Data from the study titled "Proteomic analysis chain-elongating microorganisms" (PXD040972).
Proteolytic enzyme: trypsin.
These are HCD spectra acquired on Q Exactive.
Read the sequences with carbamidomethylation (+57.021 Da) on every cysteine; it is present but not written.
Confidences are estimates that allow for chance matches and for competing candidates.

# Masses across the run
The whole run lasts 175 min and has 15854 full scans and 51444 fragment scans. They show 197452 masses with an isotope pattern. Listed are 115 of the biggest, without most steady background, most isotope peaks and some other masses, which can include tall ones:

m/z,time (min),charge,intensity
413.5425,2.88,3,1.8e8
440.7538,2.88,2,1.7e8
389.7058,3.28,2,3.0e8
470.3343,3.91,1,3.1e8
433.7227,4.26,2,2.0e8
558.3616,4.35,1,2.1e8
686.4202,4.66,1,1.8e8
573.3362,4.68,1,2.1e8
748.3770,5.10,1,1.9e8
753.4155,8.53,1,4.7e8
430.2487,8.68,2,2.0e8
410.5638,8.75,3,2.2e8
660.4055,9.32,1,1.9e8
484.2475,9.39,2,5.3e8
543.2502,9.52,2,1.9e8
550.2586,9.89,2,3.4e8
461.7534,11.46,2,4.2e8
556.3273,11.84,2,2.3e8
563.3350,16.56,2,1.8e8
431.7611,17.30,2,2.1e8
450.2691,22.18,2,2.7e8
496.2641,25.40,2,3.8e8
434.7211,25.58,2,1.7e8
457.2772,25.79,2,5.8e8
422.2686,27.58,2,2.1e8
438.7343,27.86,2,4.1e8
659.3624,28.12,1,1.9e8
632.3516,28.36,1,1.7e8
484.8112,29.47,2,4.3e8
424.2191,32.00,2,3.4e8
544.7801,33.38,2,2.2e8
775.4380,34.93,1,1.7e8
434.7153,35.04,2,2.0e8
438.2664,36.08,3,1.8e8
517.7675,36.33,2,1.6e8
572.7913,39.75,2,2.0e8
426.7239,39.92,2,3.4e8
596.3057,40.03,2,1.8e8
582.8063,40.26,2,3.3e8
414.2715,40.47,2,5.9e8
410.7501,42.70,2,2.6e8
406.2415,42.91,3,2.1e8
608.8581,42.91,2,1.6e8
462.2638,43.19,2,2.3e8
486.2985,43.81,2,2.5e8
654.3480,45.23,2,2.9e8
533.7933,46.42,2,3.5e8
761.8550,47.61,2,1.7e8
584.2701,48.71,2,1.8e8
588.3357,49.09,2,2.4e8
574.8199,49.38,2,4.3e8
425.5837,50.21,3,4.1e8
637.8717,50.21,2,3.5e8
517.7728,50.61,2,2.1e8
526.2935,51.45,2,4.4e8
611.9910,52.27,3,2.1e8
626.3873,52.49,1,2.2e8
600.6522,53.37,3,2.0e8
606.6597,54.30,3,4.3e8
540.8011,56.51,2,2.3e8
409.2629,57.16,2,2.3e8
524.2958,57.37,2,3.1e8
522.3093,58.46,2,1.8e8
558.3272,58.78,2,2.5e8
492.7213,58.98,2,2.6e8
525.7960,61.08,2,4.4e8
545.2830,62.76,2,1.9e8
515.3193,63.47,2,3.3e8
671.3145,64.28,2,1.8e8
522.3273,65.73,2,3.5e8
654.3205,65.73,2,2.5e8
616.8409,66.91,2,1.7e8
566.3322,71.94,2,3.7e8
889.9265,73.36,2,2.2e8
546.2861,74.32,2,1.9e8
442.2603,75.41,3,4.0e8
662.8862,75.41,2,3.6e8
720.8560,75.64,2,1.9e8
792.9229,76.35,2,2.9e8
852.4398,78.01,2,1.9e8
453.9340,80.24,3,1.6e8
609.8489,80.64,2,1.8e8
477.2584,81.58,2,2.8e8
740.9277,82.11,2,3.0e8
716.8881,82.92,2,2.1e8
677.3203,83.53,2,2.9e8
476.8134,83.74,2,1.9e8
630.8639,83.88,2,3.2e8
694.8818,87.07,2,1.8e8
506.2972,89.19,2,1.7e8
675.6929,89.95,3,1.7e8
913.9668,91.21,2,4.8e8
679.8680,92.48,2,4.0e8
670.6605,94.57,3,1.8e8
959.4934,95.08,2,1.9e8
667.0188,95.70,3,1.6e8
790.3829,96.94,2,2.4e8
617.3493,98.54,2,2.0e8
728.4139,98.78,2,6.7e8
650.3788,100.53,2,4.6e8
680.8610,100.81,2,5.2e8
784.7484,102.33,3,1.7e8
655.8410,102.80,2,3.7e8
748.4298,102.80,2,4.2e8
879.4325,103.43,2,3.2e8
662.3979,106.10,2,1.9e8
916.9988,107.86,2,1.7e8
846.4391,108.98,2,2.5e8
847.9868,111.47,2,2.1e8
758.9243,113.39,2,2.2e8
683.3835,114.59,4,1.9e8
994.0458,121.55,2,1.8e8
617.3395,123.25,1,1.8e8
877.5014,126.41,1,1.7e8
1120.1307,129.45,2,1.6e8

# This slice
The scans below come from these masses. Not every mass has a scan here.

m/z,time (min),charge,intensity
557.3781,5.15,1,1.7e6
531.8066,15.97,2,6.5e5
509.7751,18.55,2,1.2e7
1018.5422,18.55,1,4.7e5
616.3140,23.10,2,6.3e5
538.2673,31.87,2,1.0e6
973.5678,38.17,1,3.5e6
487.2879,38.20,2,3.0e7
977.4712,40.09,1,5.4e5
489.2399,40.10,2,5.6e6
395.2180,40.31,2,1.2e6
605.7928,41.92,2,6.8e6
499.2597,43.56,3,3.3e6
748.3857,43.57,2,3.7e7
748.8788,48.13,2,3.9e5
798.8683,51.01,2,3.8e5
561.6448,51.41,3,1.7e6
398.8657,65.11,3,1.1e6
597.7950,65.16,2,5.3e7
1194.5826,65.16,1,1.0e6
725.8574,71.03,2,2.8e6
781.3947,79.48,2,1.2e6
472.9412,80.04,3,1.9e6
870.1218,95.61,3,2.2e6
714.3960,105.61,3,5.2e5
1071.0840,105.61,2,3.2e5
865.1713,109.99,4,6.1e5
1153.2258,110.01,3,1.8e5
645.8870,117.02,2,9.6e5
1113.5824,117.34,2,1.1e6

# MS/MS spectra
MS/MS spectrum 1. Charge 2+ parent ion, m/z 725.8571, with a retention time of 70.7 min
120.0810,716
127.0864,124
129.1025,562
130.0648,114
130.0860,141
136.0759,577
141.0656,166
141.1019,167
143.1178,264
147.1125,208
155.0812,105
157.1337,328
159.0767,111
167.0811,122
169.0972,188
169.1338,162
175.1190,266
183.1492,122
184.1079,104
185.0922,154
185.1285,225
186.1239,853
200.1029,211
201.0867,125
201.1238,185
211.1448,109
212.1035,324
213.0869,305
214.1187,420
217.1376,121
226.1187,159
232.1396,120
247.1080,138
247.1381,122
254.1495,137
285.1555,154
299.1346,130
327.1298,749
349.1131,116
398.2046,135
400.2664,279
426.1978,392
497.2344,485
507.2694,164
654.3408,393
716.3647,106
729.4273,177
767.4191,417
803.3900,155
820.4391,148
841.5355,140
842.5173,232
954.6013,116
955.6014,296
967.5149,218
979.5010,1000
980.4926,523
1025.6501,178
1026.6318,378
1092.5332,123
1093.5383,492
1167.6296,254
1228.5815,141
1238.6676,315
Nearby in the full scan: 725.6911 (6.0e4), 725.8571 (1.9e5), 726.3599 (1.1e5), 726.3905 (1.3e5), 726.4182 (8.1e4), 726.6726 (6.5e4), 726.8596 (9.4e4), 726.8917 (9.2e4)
Fragment matches: 175.1190 y1 +R | 232.1396 y2 +G | 507.2694 y4 +FQ | 654.3408 y5 +F | 767.4191 y6 +I | 979.5010 y8 +PD | 1093.5383 y9 +N | 159.0767 b2 +GT | 141.0656 b2-H2O | 212.1035 b3-H2O | 327.1298 internal NPD | 120.0810 immonium F
Peptide: GTAQNPDIFFQGR - 99%
Probable co-eluting peptide: NVASLFTLSEDKK (2+, m/z 726.39): 147.1125 y1 | 214.1187 b2 | 285.1555 b3 | 820.4391 y7 | 967.5149 y8 | 1167.6296 y10 | 1238.6676 y11

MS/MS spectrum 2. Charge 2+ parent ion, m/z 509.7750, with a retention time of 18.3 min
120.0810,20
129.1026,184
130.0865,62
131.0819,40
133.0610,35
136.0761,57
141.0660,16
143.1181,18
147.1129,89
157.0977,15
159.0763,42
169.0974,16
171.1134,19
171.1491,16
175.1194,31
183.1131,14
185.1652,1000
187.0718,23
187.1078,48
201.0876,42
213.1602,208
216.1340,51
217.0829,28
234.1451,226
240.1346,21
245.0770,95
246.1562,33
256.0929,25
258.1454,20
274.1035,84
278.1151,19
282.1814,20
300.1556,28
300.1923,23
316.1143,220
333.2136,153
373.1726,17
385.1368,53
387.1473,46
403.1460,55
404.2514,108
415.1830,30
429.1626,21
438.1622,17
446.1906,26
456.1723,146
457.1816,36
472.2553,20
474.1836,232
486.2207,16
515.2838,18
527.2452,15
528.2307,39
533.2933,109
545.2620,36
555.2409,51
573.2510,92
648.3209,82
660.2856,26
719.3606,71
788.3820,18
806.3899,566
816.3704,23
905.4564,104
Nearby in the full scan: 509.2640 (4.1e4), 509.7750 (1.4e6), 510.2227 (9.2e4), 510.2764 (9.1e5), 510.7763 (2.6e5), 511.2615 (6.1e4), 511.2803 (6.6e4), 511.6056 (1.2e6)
Fragment matches: 147.1129 y1 +K | 234.1451 y2 +S | 333.2136 y3 +V | 404.2514 y4 +A | 533.2933 y5 +E | 648.3209 y6 +D | 719.3606 y7 +A | 806.3899 y8 +S | 905.4564 y9 +V | 213.1602 b2 +IV | 300.1923 b3 +S | 129.1026 y1-H2O | 130.0865 y1-NH3 | 216.1340 y2-H2O | 515.2838 y5-H2O | 258.1454 y5-H2O++ | 788.3820 y8-H2O | 282.1814 b3-H2O | 185.1652 a2 | 131.0819 internal SA-CO | 141.0660 internal SA-H2O | 143.1181 internal AV-CO | 159.0763 internal SA | 169.0974 internal VS-H2O | 171.1134 internal AV | 187.0718 internal AD | 187.1078 internal VS | 201.0876 internal EA | 217.0829 internal DE-CO | 245.0770 internal DE | 256.0929 internal SAD-H2O | 274.1035 internal SAD | 300.1556 internal EAV | 316.1143 internal ADE | 373.1726 internal VSAD | 403.1460 internal SADE | 415.1830 internal DEAV
Peptide: IVSADEAVSK - 99%

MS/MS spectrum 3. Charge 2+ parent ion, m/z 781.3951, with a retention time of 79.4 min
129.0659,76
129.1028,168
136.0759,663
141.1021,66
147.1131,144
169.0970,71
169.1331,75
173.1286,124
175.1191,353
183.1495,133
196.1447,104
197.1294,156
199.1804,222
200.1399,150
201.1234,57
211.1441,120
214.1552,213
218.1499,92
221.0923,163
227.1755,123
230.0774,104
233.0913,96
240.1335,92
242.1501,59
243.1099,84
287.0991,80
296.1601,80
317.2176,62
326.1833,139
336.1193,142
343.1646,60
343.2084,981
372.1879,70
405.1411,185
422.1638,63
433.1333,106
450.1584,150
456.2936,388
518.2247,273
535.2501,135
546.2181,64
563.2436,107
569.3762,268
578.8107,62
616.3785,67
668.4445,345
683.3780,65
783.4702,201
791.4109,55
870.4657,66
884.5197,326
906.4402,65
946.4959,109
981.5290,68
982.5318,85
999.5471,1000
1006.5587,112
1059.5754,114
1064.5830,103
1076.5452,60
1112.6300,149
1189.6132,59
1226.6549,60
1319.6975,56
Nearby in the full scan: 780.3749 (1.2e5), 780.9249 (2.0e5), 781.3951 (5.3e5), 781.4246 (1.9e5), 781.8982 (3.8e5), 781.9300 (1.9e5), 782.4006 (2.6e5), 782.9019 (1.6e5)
Fragment matches: 175.1191 y1 +R | 343.2084 y3 +PA | 456.2936 y4 +I | 569.3762 y5 +I | 668.4445 y6 +V | 783.4702 y7 +D | 884.5197 y8 +T | 999.5471 y9 +D | 1112.6300 y10 +I | 221.0923 b2 +YG | 336.1193 b3 +D | 450.1584 b4 +N | 563.2436 b5 +I | 326.1833 y3-NH3 | 981.5290 y9-H2O | 433.1333 b4-NH3 | 546.2181 b5-NH3 | 422.1638 a4 | 535.2501 a5 | 141.1021 internal PA-CO | 169.0970 internal PA | 183.1495 internal IP-CO | 199.1804 internal II-CO | 211.1441 internal IP | 227.1755 internal II | 230.0774 internal DN | 287.0991 internal GDN | 136.0759 immonium Y
Peptide: YGDNIDTDVIIPAR - 99%

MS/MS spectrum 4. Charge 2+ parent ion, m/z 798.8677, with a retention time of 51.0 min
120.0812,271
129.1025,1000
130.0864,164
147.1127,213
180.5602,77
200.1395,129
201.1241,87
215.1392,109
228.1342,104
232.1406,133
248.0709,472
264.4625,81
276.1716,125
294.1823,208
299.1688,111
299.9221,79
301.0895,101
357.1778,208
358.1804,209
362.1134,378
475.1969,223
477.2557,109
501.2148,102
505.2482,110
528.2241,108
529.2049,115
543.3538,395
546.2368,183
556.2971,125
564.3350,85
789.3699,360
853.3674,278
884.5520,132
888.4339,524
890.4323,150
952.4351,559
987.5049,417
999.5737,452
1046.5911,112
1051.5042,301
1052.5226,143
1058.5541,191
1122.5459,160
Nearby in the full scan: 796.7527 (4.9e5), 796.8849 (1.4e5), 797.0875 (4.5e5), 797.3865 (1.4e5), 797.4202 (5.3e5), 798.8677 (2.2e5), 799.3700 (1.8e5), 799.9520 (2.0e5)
Fragment matches: 232.1406 y2 +GR | 853.3674 y8 | 952.4351 y9 +V | 1051.5042 y10 +V | 1122.5459 y11 +A | 248.0709 b2 +SC | 362.1134 b3 +N | 475.1969 b4 +L | 546.2368 b5 +A | 789.3699 y8-CH4SO | 888.4339 y9-CH4SO | 987.5049 y10-CH4SO | 528.2241 b5-H2O | 529.2049 b5-NH3
Peptide: SCNLAVVGCTGM[Oxidation]VGR - 99%

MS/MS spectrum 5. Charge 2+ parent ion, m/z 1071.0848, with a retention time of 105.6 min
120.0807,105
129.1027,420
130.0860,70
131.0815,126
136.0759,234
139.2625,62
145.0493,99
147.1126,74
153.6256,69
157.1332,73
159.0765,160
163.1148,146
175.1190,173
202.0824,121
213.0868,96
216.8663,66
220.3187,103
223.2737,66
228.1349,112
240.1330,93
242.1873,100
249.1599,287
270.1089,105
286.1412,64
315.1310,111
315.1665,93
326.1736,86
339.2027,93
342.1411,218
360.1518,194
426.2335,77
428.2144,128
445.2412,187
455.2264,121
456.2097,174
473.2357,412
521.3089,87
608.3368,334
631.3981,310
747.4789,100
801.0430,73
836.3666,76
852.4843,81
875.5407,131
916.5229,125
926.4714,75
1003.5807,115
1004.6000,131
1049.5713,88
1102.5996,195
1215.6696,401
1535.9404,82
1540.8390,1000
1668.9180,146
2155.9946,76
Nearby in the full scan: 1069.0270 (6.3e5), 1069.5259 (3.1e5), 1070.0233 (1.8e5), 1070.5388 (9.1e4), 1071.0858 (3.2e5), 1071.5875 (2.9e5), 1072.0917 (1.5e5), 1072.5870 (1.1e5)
Fragment matches: 175.1190 y1 +R | 631.3981 y5 | 916.5229 y8 +GLD | 1102.5996 y10 +GE | 1215.6696 y11 +L | 608.3368 y11++ | 1540.8390 y14 +PEV | 1668.9180 y15 +K | 159.0765 b2 +SA | 360.1518 b4 +SN | 473.2357 b5 +L | 342.1411 b4-H2O | 455.2264 b5-H2O | 456.2097 b5-NH3 | 131.0815 a2 | 445.2412 a5 | 202.0824 internal SN | 228.1349 internal NL | 242.1873 internal LK | 286.1412 internal GLD | 315.1665 internal SNL | 326.1736 internal PEV
Peptide: SASNLKPEVLGEGLDIMIVR - 90%

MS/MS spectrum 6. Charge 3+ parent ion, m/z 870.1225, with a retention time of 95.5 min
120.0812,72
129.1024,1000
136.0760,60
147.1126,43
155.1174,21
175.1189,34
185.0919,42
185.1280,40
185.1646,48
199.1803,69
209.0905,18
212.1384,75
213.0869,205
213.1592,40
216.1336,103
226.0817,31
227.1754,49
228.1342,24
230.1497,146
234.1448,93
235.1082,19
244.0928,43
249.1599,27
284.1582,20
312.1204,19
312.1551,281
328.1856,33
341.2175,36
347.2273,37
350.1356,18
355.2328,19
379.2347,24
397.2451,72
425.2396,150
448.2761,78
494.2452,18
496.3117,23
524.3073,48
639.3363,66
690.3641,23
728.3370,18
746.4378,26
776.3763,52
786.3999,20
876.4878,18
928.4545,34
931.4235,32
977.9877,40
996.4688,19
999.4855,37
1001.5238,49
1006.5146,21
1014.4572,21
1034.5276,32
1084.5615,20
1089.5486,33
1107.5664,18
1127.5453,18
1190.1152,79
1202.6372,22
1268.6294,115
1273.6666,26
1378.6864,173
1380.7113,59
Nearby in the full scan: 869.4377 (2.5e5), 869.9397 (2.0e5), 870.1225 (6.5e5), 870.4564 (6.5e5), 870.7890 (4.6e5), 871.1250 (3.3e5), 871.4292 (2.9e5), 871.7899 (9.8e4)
Fragment matches: 147.1126 y1 +K | 234.1448 y2 +S | 347.2273 y3 +I | 448.2761 y4 +T | 746.4378 y7 +NAL | 1006.5146 y9 +ME | 1107.5664 y10 +T | 1378.6864 y13 +PSS | 928.4545 y17++ | 977.9877 y18++ +V | 1034.5276 y19++ +I | 1190.1152 y22++ +PDV | 230.1497 b2 +TK | 129.1024 y1-H2O | 216.1336 y2-H2O | 1089.5486 y10-H2O | 212.1384 b2-H2O | 1084.5615 b10-H2O | 312.1551 internal PDV | 328.1856 internal DVI | 350.1356 internal DFS | 425.2396 internal PDVI | 524.3073 internal PDVIV | 639.3363 internal PDVIVD | 120.0812 immonium F
Peptide: TKPDVIVDFSKPSSTMENALTISK - 99%

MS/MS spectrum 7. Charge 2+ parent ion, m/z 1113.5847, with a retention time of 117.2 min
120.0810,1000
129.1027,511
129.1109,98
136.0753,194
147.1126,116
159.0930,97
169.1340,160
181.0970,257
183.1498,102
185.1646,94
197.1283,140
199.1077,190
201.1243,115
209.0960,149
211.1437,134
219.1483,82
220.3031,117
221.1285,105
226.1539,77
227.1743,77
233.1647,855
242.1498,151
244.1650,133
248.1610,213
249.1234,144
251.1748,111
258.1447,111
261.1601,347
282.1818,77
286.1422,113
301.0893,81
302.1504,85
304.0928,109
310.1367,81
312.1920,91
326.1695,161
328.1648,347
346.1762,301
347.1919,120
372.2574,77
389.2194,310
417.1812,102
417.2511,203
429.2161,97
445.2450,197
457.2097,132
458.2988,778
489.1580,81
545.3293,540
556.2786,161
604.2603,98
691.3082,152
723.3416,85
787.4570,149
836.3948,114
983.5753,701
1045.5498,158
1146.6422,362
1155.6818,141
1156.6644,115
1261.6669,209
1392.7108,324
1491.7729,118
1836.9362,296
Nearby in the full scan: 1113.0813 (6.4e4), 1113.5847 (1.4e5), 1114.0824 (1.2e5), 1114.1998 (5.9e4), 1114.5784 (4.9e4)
Fragment matches: 147.1126 y1 +K | 248.1610 y2 +T | 458.2988 y4 +PL | 545.3293 y5 +S | 787.4570 y7 +EI | 983.5753 y9 +PV | 1146.6422 y10 +Y | 1261.6669 y11 +D | 1392.7108 y12 +M | 1491.7729 y13 +V | 1836.9362 y16 +PTF | 261.1601 b2 +FI | 389.2194 b3 +Q | 129.1027 y1-H2O | 233.1647 a2 | 169.1340 internal PV-CO | 181.0970 internal PT-H2O | 183.1498 internal PL-CO | 197.1283 internal PV | 199.1077 internal PT | 201.1243 internal IS | 211.1437 internal PL | 221.1285 internal TF-CO | 242.1498 internal IQ | 249.1234 internal TF | 312.1920 internal PLT | 326.1695 internal PVE | 328.1648 internal PTF-H2O | 346.1762 internal PTF | 445.2450 internal PTFV | 691.3082 internal PTFVMD | 120.0810 immonium F | 136.0753 immonium Y
Peptide: FIQPTFVMDYPVEISPLTK isolated at M+1 - 99%

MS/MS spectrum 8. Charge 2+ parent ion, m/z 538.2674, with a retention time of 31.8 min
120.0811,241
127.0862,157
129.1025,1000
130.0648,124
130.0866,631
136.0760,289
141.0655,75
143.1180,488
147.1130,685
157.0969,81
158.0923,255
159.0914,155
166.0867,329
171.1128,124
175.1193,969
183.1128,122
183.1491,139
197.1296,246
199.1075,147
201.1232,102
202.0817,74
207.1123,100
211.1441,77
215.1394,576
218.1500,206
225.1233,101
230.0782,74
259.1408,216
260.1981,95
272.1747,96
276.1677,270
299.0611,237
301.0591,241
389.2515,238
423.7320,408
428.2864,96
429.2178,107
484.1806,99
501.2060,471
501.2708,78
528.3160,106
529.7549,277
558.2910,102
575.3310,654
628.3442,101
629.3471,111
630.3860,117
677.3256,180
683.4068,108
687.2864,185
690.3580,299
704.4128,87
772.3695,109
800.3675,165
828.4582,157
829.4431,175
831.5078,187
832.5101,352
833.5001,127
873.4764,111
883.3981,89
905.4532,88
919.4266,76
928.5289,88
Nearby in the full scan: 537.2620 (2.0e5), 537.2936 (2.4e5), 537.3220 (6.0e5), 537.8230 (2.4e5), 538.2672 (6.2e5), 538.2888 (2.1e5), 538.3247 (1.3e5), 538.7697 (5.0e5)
Fragment matches: 175.1193 y1 +R | 276.1677 y2 +T | 389.2515 y3 +L | 575.3310 y4 +W | 690.3580 y5 +D | 423.7320 y6++ +R | 230.0782 b2 +ND | 501.2060 b4 +RD | 687.2864 b5 +W | 800.3675 b6 +L | 158.0923 y1-NH3 | 259.1408 y2-NH3 | 484.1806 b4-NH3 | 202.0817 a2 | 772.3695 a6 | 529.7549 prec-NH3++ | 159.0914 immonium W
Peptide: NDRDWLTR - 99%

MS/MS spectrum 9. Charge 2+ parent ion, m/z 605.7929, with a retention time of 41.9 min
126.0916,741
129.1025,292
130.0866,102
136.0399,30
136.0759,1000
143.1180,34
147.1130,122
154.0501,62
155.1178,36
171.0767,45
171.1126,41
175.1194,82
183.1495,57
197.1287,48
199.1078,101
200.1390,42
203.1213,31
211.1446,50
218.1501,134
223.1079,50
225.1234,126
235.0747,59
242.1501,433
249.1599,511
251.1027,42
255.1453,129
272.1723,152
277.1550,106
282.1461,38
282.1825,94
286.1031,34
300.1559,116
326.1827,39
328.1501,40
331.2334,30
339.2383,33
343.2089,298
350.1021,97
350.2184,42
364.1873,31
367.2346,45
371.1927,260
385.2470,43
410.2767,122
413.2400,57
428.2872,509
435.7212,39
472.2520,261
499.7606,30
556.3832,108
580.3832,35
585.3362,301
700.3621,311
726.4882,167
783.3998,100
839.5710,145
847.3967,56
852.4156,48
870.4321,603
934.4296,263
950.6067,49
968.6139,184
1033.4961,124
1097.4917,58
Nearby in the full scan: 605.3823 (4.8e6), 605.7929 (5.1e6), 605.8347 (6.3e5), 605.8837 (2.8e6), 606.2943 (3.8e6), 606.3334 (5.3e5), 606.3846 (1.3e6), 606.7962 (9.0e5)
Fragment matches: 175.1194 y1 +R | 272.1723 y2 +P | 343.2089 y3 +A | 472.2520 y4 +E | 585.3362 y5 +I | 700.3621 y6 +D | 847.3967 y7 +M[Oxidation] | 934.4296 y8 +S | 1097.4917 y9 +Y | 277.1550 b2 +IY | 364.1873 b3 +S | 255.1453 y2-NH3 | 326.1827 y3-NH3 | 783.3998 y7-CH4SO | 870.4321 y8-CH4SO | 1033.4961 y9-CH4SO | 249.1599 a2 | 350.1021 internal SM[Oxidation]D | 136.0759 immonium Y
Peptide: IYSM[Oxidation]DIEAPR - 99%

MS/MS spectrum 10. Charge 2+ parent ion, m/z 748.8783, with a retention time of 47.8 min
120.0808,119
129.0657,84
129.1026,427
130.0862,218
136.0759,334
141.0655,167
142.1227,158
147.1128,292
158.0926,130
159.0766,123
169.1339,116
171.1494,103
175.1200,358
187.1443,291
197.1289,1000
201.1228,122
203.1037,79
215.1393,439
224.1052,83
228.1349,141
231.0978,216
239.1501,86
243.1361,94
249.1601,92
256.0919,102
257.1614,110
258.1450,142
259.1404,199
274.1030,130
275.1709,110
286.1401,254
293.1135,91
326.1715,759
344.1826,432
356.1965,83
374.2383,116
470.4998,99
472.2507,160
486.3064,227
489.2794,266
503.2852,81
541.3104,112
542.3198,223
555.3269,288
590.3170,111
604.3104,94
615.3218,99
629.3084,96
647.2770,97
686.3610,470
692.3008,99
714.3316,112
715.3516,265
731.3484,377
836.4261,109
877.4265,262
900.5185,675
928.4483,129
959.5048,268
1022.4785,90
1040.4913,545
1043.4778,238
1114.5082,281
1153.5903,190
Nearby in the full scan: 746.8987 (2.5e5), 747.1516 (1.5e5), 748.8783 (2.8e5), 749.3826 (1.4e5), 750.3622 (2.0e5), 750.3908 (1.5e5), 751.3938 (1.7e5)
Fragment matches: 147.1128 y1 +K | 275.1709 y2 +Q | 374.2383 y3 +V | 503.2852 y4 +Q[Deamidated] | 590.3170 y5 +S | 877.4265 y8 +EGT | 1040.4913 y9 +Y | 1153.5903 y10 +I | 215.1393 b2 +IT | 344.1826 b3 +E | 129.1026 y1-H2O | 130.0862 y1-NH3 | 257.1614 y2-H2O | 258.1450 y2-NH3 | 1022.4785 y9-H2O | 197.1289 b2-H2O | 326.1715 b3-H2O | 187.1443 a2 | 141.0655 internal GT-H2O | 159.0766 internal GT | 203.1037 internal TE-CO | 228.1349 internal VQ | 231.0978 internal TE | 243.1361 internal EI | 293.1135 internal YE | 136.0759 immonium Y
Peptide: ITEIYEGTSQ[Deamidated]VQK - 98%

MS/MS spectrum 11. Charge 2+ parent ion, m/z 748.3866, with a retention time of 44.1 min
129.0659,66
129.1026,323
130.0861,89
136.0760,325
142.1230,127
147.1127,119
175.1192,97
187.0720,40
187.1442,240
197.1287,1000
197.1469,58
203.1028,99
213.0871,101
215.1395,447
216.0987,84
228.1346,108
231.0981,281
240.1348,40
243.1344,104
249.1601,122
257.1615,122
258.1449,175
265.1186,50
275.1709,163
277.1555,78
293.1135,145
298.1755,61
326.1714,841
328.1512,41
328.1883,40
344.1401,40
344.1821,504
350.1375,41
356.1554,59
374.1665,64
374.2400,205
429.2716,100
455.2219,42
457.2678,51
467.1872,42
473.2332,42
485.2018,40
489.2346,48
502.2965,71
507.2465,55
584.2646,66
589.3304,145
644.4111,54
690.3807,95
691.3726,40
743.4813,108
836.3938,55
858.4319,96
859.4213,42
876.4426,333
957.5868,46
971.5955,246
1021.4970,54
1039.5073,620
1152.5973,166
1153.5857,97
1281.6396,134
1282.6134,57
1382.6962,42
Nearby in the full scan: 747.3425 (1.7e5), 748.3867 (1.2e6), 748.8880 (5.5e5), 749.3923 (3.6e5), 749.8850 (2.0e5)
Compared with scan 10, this peptide measures about 0.98 Da lighter. Shared peaks include that scan's b2, b3, y1, y2 and y3. Moved by the same mass: scan 10's y4 to 502.2965, y5 to 589.3304, y8 to 876.4426, y9 to 1039.5073, y10 to 1152.5973.
Fragment matches: 147.1127 y1 +K | 275.1709 y2 +Q | 374.2400 y3 +V | 502.2965 y4 +Q | 589.3304 y5 +S | 690.3807 y6 +T | 876.4426 y8 +EG | 1039.5073 y9 +Y | 1152.5973 y10 +I | 1281.6396 y11 +E | 1382.6962 y12 +T | 215.1395 b2 +IT | 344.1821 b3 +E | 457.2678 b4 +I | 129.1026 y1-H2O | 130.0861 y1-NH3 | 257.1615 y2-H2O | 258.1449 y2-NH3 | 858.4319 y8-H2O | 859.4213 y8-NH3 | 1021.4970 y9-H2O | 197.1287 b2-H2O | 326.1714 b3-H2O | 187.1442 a2 | 429.2716 a4 | 187.0720 internal EG | 203.1028 internal TE-CO | 213.0871 internal TE-H2O | 216.0987 internal SQ | 228.1346 internal QV | 231.0981 internal TE | 243.1344 internal EI | 249.1601 internal IY-CO | 265.1186 internal YE-CO | 277.1555 internal IY | 293.1135 internal YE | 350.1375 internal YEG | 374.1665 internal GTSQ | 507.2465 internal TEIY | 136.0760 immonium Y
Peptide: ITEIYEGTSQVQK - 99%

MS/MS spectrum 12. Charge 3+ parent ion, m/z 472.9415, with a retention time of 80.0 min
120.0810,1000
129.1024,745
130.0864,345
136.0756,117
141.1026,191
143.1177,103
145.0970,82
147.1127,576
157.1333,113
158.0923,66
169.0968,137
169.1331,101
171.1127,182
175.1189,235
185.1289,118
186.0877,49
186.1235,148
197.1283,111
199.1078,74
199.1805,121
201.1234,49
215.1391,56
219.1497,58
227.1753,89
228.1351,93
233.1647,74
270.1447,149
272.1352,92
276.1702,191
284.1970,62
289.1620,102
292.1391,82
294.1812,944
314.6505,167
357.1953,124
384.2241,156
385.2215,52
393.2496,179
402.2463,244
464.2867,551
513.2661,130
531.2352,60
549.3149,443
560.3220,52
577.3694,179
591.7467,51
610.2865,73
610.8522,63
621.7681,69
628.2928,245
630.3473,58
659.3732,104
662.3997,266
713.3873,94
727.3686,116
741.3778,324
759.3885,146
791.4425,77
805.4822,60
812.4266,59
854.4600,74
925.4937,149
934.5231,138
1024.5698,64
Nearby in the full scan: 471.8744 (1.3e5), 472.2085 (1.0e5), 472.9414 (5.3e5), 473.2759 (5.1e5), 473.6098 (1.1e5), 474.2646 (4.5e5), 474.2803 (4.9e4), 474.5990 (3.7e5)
Fragment matches: no ion series assigned
Peptide: none found

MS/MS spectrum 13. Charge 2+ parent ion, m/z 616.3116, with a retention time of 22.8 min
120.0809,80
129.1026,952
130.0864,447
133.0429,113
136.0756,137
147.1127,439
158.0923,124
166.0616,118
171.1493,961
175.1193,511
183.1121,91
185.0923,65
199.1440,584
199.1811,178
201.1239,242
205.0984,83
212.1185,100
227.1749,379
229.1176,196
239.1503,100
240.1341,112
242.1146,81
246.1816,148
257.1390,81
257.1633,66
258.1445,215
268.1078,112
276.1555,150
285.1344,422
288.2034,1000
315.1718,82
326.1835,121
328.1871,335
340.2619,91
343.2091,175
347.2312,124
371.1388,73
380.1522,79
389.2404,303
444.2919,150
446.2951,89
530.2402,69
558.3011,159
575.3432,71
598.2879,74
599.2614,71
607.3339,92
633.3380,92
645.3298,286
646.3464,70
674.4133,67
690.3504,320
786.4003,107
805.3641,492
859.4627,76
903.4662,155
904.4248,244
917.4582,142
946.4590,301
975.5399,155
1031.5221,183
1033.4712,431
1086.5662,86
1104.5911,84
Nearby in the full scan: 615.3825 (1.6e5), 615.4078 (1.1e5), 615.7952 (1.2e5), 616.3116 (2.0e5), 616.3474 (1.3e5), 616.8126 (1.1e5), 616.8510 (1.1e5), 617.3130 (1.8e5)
Fragment matches: 175.1193 y1 +R | 343.2091 y3 +PA | 558.3011 y5 +TN | 645.3298 y6 +S | 805.3641 y7 +C | 904.4248 y8 +V | 1033.4712 y9 +E | 199.1440 b2 +VV | 328.1871 b3 +E | 158.0923 y1-NH3 | 326.1835 y3-NH3 | 171.1493 a2 | 133.0429 immonium C(cam)
Peptide: VVEVCSTNPAR - 99%

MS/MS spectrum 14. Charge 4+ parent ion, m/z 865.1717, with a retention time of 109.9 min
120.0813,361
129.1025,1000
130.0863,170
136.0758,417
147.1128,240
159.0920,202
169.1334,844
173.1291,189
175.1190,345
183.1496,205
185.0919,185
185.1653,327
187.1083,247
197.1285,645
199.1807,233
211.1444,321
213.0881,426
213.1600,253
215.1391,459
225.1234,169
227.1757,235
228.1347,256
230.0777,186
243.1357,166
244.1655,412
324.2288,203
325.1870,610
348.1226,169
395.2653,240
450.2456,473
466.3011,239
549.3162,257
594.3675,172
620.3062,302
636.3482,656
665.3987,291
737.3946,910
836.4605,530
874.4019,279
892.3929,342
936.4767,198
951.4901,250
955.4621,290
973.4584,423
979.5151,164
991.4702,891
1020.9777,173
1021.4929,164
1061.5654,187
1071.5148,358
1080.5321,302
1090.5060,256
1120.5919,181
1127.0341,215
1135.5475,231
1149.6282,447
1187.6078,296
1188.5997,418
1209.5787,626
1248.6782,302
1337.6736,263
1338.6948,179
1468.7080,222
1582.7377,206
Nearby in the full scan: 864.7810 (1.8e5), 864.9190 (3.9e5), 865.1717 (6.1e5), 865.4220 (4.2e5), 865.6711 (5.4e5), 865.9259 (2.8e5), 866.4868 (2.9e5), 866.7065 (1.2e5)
Fragment matches: 175.1190 y1 +R | 450.2456 y3 +FQ | 549.3162 y4 +V | 636.3482 y5 +S | 737.3946 y6 +T | 836.4605 y7 +V | 951.4901 y8 +D | 1080.5321 y9 +E | 1209.5787 y10 +E | 1337.6736 y11 +K | 1468.7080 y12 +M | 1582.7377 y13 +N | 955.4621 y16++ +DVL | 1020.9777 y17++ +M | 1071.5148 y18++ +T | 1135.5475 y19++ +Q | 243.1357 b2 +EL | 892.3929 b7 | 991.4702 b8 +V | 1187.6078 b10 +PV | 874.4019 b22+++ | 1127.0341 y19-NH3++ | 225.1234 b2-H2O | 973.4584 b8-H2O | 215.1391 a2 | 169.1334 internal VP-CO | 185.1653 internal VL-CO | 187.1083 internal SV | 197.1285 internal VP | 213.1600 internal VL | 228.1347 internal VQ | 325.1870 internal PVQ | 348.1226 internal TMD | 120.0813 immonium F | 136.0758 immonium Y
Peptide: ELENKYDVPVQTMDVLNMKEEDVTSVFQR isolated at M+1 - 99%

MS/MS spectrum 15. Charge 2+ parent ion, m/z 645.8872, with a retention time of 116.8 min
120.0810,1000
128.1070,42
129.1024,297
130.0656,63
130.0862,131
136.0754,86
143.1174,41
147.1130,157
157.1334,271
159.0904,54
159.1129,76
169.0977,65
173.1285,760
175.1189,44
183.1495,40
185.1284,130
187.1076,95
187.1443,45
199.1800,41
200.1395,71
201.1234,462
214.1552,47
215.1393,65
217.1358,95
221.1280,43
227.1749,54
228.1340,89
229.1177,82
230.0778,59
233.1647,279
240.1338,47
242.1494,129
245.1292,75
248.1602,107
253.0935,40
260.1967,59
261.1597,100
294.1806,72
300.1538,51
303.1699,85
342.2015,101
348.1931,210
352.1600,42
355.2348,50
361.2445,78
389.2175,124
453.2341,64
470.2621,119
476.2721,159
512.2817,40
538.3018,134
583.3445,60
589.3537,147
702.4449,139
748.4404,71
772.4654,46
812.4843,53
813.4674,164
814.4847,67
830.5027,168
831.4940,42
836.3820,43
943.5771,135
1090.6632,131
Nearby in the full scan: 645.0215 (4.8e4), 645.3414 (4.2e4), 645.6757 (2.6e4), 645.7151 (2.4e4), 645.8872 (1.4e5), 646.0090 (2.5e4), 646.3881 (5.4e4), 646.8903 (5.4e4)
Fragment matches: 147.1130 y1 +K | 248.1602 y2 +T | 361.2445 y3 +I | 476.2721 y4 +D | 589.3537 y5 +L | 702.4449 y6 +L | 830.5027 y7 +Q | 943.5771 y8 +I | 1090.6632 y9 +F | 201.1234 b2 +SL | 348.1931 b3 +F | 129.1024 y1-H2O | 130.0862 y1-NH3 | 812.4843 y7-H2O | 813.4674 y7-NH3 | 173.1285 a2 | 187.1443 internal IT-CO | 199.1800 internal LL-CO | 214.1552 internal IQ-CO | 215.1393 internal IT | 227.1749 internal LL | 229.1177 internal LD | 233.1647 internal LF-CO | 242.1494 internal IQ | 261.1597 internal LF | 342.2015 internal LLD | 355.2348 internal IQL | 389.2175 internal FIQ | 470.2621 internal QLLD | 120.0810 immonium F
Peptide: SLFIQLLDITK - 99%

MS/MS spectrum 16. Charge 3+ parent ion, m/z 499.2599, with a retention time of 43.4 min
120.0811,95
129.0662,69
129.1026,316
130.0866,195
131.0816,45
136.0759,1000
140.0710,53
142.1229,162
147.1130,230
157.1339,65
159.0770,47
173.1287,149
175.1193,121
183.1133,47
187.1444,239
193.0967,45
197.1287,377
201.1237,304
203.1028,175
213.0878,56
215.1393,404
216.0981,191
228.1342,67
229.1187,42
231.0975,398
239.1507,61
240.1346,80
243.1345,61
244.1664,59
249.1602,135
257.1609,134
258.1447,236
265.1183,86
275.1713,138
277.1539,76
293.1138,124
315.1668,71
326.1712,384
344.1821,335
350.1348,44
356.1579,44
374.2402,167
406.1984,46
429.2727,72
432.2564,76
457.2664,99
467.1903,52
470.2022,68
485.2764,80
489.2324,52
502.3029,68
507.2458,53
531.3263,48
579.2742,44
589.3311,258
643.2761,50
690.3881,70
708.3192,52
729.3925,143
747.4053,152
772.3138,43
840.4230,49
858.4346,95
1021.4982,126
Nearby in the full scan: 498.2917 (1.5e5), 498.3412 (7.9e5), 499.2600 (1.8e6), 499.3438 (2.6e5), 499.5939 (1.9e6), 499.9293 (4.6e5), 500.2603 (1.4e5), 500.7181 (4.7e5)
Same neutral mass as scan 11, at another charge. Recurring here: that scan's b2, b3, b4, y1, y2, y3, y4 and y5.
Fragment matches: 147.1130 y1 +K | 275.1713 y2 +Q | 374.2402 y3 +V | 502.3029 y4 +Q | 589.3311 y5 +S | 747.4053 y7 +GT | 215.1393 b2 +IT | 344.1821 b3 +E | 457.2664 b4 +I | 129.1026 y1-H2O | 130.0866 y1-NH3 | 257.1609 y2-H2O | 258.1447 y2-NH3 | 485.2764 y4-NH3 | 729.3925 y7-H2O | 858.4346 y8-H2O | 1021.4982 y9-H2O | 197.1287 b2-H2O | 326.1712 b3-H2O | 187.1444 a2 | 429.2727 a4 | 131.0816 internal GT-CO | 159.0770 internal GT | 203.1028 internal TE-CO | 213.0878 internal TE-H2O | 216.0981 internal SQ | 228.1342 internal QV | 231.0975 internal TE | 243.1345 internal EI | 249.1602 internal IY-CO | 265.1183 internal YE-CO | 277.1539 internal IY | 293.1138 internal YE | 315.1668 internal SQV | 350.1348 internal YEG | 406.1984 internal EIY | 507.2458 internal TEIY | 136.0759 immonium Y
Peptide: ITEIYEGTSQVQK - 99%

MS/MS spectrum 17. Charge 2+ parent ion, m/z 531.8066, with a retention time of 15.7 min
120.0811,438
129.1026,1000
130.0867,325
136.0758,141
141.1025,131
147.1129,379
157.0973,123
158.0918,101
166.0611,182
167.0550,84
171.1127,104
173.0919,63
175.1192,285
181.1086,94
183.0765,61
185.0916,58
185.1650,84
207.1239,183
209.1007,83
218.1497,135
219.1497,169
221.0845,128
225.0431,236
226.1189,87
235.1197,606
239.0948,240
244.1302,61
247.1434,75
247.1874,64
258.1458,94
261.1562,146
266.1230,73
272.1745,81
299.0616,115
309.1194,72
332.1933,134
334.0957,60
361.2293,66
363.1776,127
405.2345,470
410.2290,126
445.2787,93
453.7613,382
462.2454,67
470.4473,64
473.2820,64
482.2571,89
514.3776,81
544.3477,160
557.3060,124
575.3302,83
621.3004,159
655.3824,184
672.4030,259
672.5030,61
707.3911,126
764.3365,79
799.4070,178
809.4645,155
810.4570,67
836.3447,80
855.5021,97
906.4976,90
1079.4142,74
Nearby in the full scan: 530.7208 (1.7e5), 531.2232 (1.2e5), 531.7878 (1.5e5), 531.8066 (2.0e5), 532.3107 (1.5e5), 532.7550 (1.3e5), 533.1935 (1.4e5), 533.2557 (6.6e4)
Fragment matches: 147.1129 y1 +K | 218.1497 y2 +A | 332.1933 y3 +N | 445.2787 y4 +L | 544.3477 y5 +V | 672.4030 y6 +Q | 809.4645 y7 +H | 405.2345 y7++ | 453.7613 y8++ +P | 157.0973 b2 +GV | 130.0867 y1-NH3 | 655.3824 y6-NH3 | 129.1026 a2 | 363.1776 internal PHQ | 462.2454 internal VPHQ | 575.3302 internal PHQVL
Peptide: GVPHQVLNAK - 99%

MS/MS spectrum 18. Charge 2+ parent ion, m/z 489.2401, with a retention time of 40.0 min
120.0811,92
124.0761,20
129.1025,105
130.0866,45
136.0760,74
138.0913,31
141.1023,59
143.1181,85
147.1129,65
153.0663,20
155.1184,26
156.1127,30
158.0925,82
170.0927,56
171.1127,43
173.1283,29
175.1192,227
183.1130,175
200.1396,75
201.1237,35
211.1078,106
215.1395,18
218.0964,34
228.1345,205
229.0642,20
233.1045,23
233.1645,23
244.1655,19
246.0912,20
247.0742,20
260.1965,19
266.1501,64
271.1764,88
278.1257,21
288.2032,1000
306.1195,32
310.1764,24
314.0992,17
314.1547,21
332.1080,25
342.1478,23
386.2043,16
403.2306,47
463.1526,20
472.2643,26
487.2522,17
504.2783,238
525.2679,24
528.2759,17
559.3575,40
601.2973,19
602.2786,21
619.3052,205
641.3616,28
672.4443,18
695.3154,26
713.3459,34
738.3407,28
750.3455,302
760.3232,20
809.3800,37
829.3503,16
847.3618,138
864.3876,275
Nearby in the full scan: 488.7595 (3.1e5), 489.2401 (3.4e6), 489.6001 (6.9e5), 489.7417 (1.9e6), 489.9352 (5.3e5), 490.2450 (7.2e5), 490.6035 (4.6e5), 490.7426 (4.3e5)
Fragment matches: 175.1192 y1 +R | 288.2032 y2 +L | 403.2306 y3 +D | 504.2783 y4 +T | 619.3052 y5 +D | 750.3455 y6 +M | 864.3876 y7 +N | 228.1345 b2 +IN | 158.0925 y1-NH3 | 271.1764 y2-NH3 | 386.2043 y3-NH3 | 487.2522 y4-NH3 | 601.2973 y5-H2O | 602.2786 y5-NH3 | 847.3618 y7-NH3 | 211.1078 b2-NH3 | 342.1478 b3-NH3 | 200.1396 a2 | 218.0964 internal NM-CO | 246.0912 internal NM | 247.0742 internal MD | 314.0992 internal DTD-H2O | 332.1080 internal DTD | 463.1526 internal MDTD
Peptide: INMDTDLR - 99%

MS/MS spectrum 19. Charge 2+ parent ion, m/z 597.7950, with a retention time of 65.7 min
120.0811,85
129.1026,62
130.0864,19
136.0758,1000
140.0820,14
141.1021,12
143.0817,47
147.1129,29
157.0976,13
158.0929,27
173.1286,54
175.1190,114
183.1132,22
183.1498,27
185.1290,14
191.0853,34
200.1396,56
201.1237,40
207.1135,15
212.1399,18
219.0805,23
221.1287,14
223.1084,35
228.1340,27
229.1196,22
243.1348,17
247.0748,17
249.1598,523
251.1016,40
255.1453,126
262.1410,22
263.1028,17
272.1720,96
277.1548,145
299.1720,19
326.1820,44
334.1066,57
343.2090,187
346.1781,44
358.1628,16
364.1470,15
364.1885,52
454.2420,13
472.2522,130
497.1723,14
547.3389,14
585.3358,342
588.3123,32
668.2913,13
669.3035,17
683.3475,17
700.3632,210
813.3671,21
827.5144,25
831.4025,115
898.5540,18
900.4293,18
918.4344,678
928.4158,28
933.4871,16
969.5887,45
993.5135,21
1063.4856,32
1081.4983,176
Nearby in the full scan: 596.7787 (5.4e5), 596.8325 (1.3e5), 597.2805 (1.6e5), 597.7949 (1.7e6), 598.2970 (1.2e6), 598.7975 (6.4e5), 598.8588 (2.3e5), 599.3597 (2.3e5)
Against scan 9, this peptide measures about 16.00 Da lighter. The peaks in common include that scan's b2, b3, y1, y2, y3, y4, y5 and y6. Moved by the same mass: scan 9's y7 to 831.4025, y8 to 918.4344, y9 to 1081.4983.
Fragment matches: 175.1190 y1 +R | 272.1720 y2 +P | 343.2090 y3 +A | 472.2522 y4 +E | 585.3358 y5 +I | 700.3632 y6 +D | 831.4025 y7 +M | 918.4344 y8 +S | 1081.4983 y9 +Y | 277.1548 b2 +IY | 364.1885 b3 +S | 158.0929 y1-NH3 | 255.1453 y2-NH3 | 326.1820 y3-NH3 | 454.2420 y4-H2O | 900.4293 y8-H2O | 1063.4856 y9-H2O | 346.1781 b3-H2O | 249.1598 a2 | 191.0853 internal SM-CO | 201.1237 internal DI-CO | 219.0805 internal SM | 223.1084 internal YS-CO | 229.1196 internal DI | 243.1348 internal IE | 247.0748 internal MD | 251.1016 internal YS | 334.1066 internal SMD | 358.1628 internal DIE | 497.1723 internal YSMD | 136.0758 immonium Y
Peptide: IYSMDIEAPR - 99%

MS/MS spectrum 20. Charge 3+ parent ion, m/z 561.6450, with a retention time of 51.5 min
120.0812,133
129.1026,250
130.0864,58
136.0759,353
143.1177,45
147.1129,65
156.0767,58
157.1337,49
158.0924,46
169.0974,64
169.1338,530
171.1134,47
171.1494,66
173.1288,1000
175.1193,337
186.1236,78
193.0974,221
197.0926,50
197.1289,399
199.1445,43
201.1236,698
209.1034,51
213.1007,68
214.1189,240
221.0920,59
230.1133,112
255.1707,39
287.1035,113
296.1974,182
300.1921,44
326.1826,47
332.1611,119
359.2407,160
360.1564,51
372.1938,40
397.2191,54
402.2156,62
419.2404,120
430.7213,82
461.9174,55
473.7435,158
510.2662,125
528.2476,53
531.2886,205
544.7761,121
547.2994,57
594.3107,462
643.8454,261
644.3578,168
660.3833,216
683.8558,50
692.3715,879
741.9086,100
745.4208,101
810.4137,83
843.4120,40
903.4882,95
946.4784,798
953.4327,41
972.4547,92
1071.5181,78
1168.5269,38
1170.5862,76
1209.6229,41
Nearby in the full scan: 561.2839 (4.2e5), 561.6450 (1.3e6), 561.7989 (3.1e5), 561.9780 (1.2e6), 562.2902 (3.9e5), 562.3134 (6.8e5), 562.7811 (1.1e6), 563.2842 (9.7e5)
Fragment matches: 175.1193 y1 +R | 430.7213 y7++ | 544.7761 y9++ +VE | 594.3107 y10++ +V | 643.8454 y11++ +V | 692.3715 y12++ +P | 461.9174 y12+++ | 741.9086 y13++ +V | 201.1236 b2 +SL | 300.1921 b3 +V | 158.0924 y1-NH3 | 843.4120 y7-NH3 | 972.4547 y8-NH3 | 1071.5181 y9-NH3 | 1170.5862 y10-NH3 | 683.8558 y12-NH3++ | 173.1288 a2 | 169.1338 internal VP-CO | 171.1494 internal VV-CO | 197.1289 internal VP | 199.1445 internal VV | 230.1133 internal QT | 296.1974 internal VPV
Peptide: SLVPVVVEQTNRGER - 99%

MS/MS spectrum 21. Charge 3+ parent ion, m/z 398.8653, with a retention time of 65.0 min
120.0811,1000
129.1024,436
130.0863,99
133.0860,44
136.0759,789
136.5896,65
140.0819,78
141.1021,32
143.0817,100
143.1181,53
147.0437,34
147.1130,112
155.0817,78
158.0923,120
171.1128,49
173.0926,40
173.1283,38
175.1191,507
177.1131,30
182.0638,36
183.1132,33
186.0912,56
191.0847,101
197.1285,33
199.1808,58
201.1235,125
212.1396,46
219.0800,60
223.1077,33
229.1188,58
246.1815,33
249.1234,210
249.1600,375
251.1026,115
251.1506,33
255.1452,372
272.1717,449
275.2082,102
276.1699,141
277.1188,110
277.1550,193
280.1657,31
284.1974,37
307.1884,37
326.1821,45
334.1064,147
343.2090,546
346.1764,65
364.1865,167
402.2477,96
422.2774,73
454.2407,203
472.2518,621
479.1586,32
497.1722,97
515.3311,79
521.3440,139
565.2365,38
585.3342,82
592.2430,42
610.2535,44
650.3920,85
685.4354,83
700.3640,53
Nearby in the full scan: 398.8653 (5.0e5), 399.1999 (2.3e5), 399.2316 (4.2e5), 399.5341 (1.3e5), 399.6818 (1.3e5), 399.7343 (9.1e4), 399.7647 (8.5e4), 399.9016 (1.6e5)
Same neutral mass as scan 19, at another charge. Shared peaks include scan 19's b2, b3, y1, y2, y3, y4, y5 and y6.
Fragment matches: 175.1191 y1 +R | 272.1717 y2 +P | 136.5896 y2++ | 343.2090 y3 +A | 472.2518 y4 +E | 585.3342 y5 +I | 700.3640 y6 +D | 277.1550 b2 +IY | 364.1865 b3 +S | 610.2535 b5 +MD | 158.0923 y1-NH3 | 255.1452 y2-NH3 | 326.1821 y3-NH3 | 454.2407 y4-H2O | 346.1764 b3-H2O | 592.2430 b5-H2O | 249.1600 a2 | 191.0847 internal SM-CO | 201.1235 internal DI-CO | 219.0800 internal SM | 223.1077 internal YS-CO | 229.1188 internal DI | 251.1026 internal YS | 334.1064 internal SMD | 497.1722 internal YSMD | 136.0759 immonium Y
Peptide: IYSMDIEAPR - 99%

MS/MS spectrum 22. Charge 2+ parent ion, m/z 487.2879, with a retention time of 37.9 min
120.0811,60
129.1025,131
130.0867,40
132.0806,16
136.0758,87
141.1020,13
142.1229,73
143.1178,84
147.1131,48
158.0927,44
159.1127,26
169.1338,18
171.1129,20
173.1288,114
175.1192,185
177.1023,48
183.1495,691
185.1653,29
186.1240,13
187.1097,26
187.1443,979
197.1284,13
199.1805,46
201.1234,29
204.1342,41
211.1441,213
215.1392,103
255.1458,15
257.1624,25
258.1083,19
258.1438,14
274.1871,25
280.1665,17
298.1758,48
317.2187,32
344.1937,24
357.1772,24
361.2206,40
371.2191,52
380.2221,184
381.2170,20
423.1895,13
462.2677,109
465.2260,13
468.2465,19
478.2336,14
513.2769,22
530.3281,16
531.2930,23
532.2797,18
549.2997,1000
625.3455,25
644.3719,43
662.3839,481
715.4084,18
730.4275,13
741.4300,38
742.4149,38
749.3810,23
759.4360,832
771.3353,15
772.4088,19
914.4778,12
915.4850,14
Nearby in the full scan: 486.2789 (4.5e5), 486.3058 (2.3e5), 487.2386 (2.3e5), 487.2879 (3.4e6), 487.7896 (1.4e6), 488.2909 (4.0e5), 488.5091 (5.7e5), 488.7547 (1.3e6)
Fragment matches: 175.1192 y1 +R | 274.1871 y2 +V | 361.2206 y3 +S | 462.2677 y4 +T | 549.2997 y5 +S | 662.3839 y6 +L | 759.4360 y7 +P | 380.2221 y7++ | 215.1392 b2 +TI | 158.0927 y1-NH3 | 257.1624 y2-NH3 | 344.1937 y3-NH3 | 531.2930 y5-H2O | 644.3719 y6-H2O | 741.4300 y7-H2O | 742.4149 y7-NH3 | 371.2191 y7-H2O++ | 197.1284 b2-H2O | 187.1443 a2 | 159.1127 internal SV-CO | 173.1288 internal LS-CO | 183.1495 internal IP-CO | 187.1097 internal SV | 201.1234 internal LS | 211.1441 internal IP | 280.1665 internal PLS-H2O | 298.1758 internal PLS
Peptide: TIPLSTSVR - 99%

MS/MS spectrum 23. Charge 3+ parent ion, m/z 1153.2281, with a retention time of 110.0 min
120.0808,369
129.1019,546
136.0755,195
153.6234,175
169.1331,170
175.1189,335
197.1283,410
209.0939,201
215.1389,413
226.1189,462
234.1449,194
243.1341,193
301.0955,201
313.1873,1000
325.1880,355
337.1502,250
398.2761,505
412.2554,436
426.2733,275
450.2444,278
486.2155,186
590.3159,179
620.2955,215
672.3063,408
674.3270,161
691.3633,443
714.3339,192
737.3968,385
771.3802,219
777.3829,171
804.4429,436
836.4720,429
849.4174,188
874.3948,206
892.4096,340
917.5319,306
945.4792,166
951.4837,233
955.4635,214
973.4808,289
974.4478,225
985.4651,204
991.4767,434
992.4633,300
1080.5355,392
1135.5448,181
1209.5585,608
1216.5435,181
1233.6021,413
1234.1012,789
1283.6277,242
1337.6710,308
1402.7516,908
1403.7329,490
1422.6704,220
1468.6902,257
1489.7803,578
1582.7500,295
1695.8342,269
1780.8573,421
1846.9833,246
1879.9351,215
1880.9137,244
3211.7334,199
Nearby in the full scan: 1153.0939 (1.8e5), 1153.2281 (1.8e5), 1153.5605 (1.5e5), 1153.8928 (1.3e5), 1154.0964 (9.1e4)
Fragment matches: 175.1189 y1 +R | 450.2444 y3 +FQ | 737.3968 y6 +TSV | 836.4720 y7 +V | 951.4837 y8 +D | 1080.5355 y9 +E | 1209.5585 y10 +E | 1337.6710 y11 +K | 1468.6902 y12 +M | 1582.7500 y13 +N | 1695.8342 y14 +L | 955.4635 y16++ +DV | 1135.5448 y19++ +QTM | 1233.6021 y21++ +PV | 243.1341 b2 +EL | 486.2155 b4 +EN | 777.3829 b6 +KY | 892.4096 b7 +D | 991.4767 b8 +V | 874.3948 b7-H2O | 973.4808 b8-H2O | 974.4478 b8-NH3 | 215.1389 a2 | 325.1880 internal PVQ | 672.3063 internal PVQTMD | 120.0808 immonium F | 136.0755 immonium Y | 1234.1012 y21++ isotope
Peptide: ELENKYDVPVQTMDVLNMKEEDVTSVFQR isolated at M+1 - 85%; alternatively ELENKYDVPVQ[Deamidated]TMDVLNMKEEDVTSVFQR - 10%
The extra dalton could be deamidation or an isotope peak.

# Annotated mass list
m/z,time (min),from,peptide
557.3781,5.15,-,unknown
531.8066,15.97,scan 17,GVPHQVLNAK
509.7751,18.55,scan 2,IVSADEAVSK
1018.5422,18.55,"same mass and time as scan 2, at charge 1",IVSADEAVSK
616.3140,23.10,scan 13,VVEVCSTNPAR
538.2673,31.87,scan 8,NDRDWLTR
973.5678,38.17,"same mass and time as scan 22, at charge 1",TIPLSTSVR
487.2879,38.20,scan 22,TIPLSTSVR
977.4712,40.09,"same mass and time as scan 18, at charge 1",INMDTDLR
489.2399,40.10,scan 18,INMDTDLR
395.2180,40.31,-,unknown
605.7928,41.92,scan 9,IYSM[Oxidation]DIEAPR
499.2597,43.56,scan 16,ITEIYEGTSQVQK
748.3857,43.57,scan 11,ITEIYEGTSQVQK
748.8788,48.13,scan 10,ITEIYEGTSQ[Deamidated]VQK
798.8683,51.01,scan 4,SCNLAVVGCTGM[Oxidation]VGR
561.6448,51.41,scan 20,SLVPVVVEQTNRGER
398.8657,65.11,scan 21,IYSMDIEAPR
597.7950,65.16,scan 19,IYSMDIEAPR
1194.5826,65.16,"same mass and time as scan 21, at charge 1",IYSMDIEAPR
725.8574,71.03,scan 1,GTAQNPDIFFQGR
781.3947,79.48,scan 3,YGDNIDTDVIIPAR
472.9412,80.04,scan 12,unknown
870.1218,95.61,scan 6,TKPDVIVDFSKPSSTMENALTISK
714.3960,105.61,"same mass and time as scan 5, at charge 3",SASNLKPEVLGEGLDIMIVR
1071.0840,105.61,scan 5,SASNLKPEVLGEGLDIMIVR
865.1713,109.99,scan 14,ELENKYDVPVQTMDVLNMKEEDVTSVFQR isolated at M+1
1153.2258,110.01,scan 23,ELENKYDVPVQTMDVLNMKEEDVTSVFQR isolated at M+1
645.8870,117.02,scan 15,SLFIQLLDITK
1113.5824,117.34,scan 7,FIQPTFVMDYPVEISPLTK isolated at M+1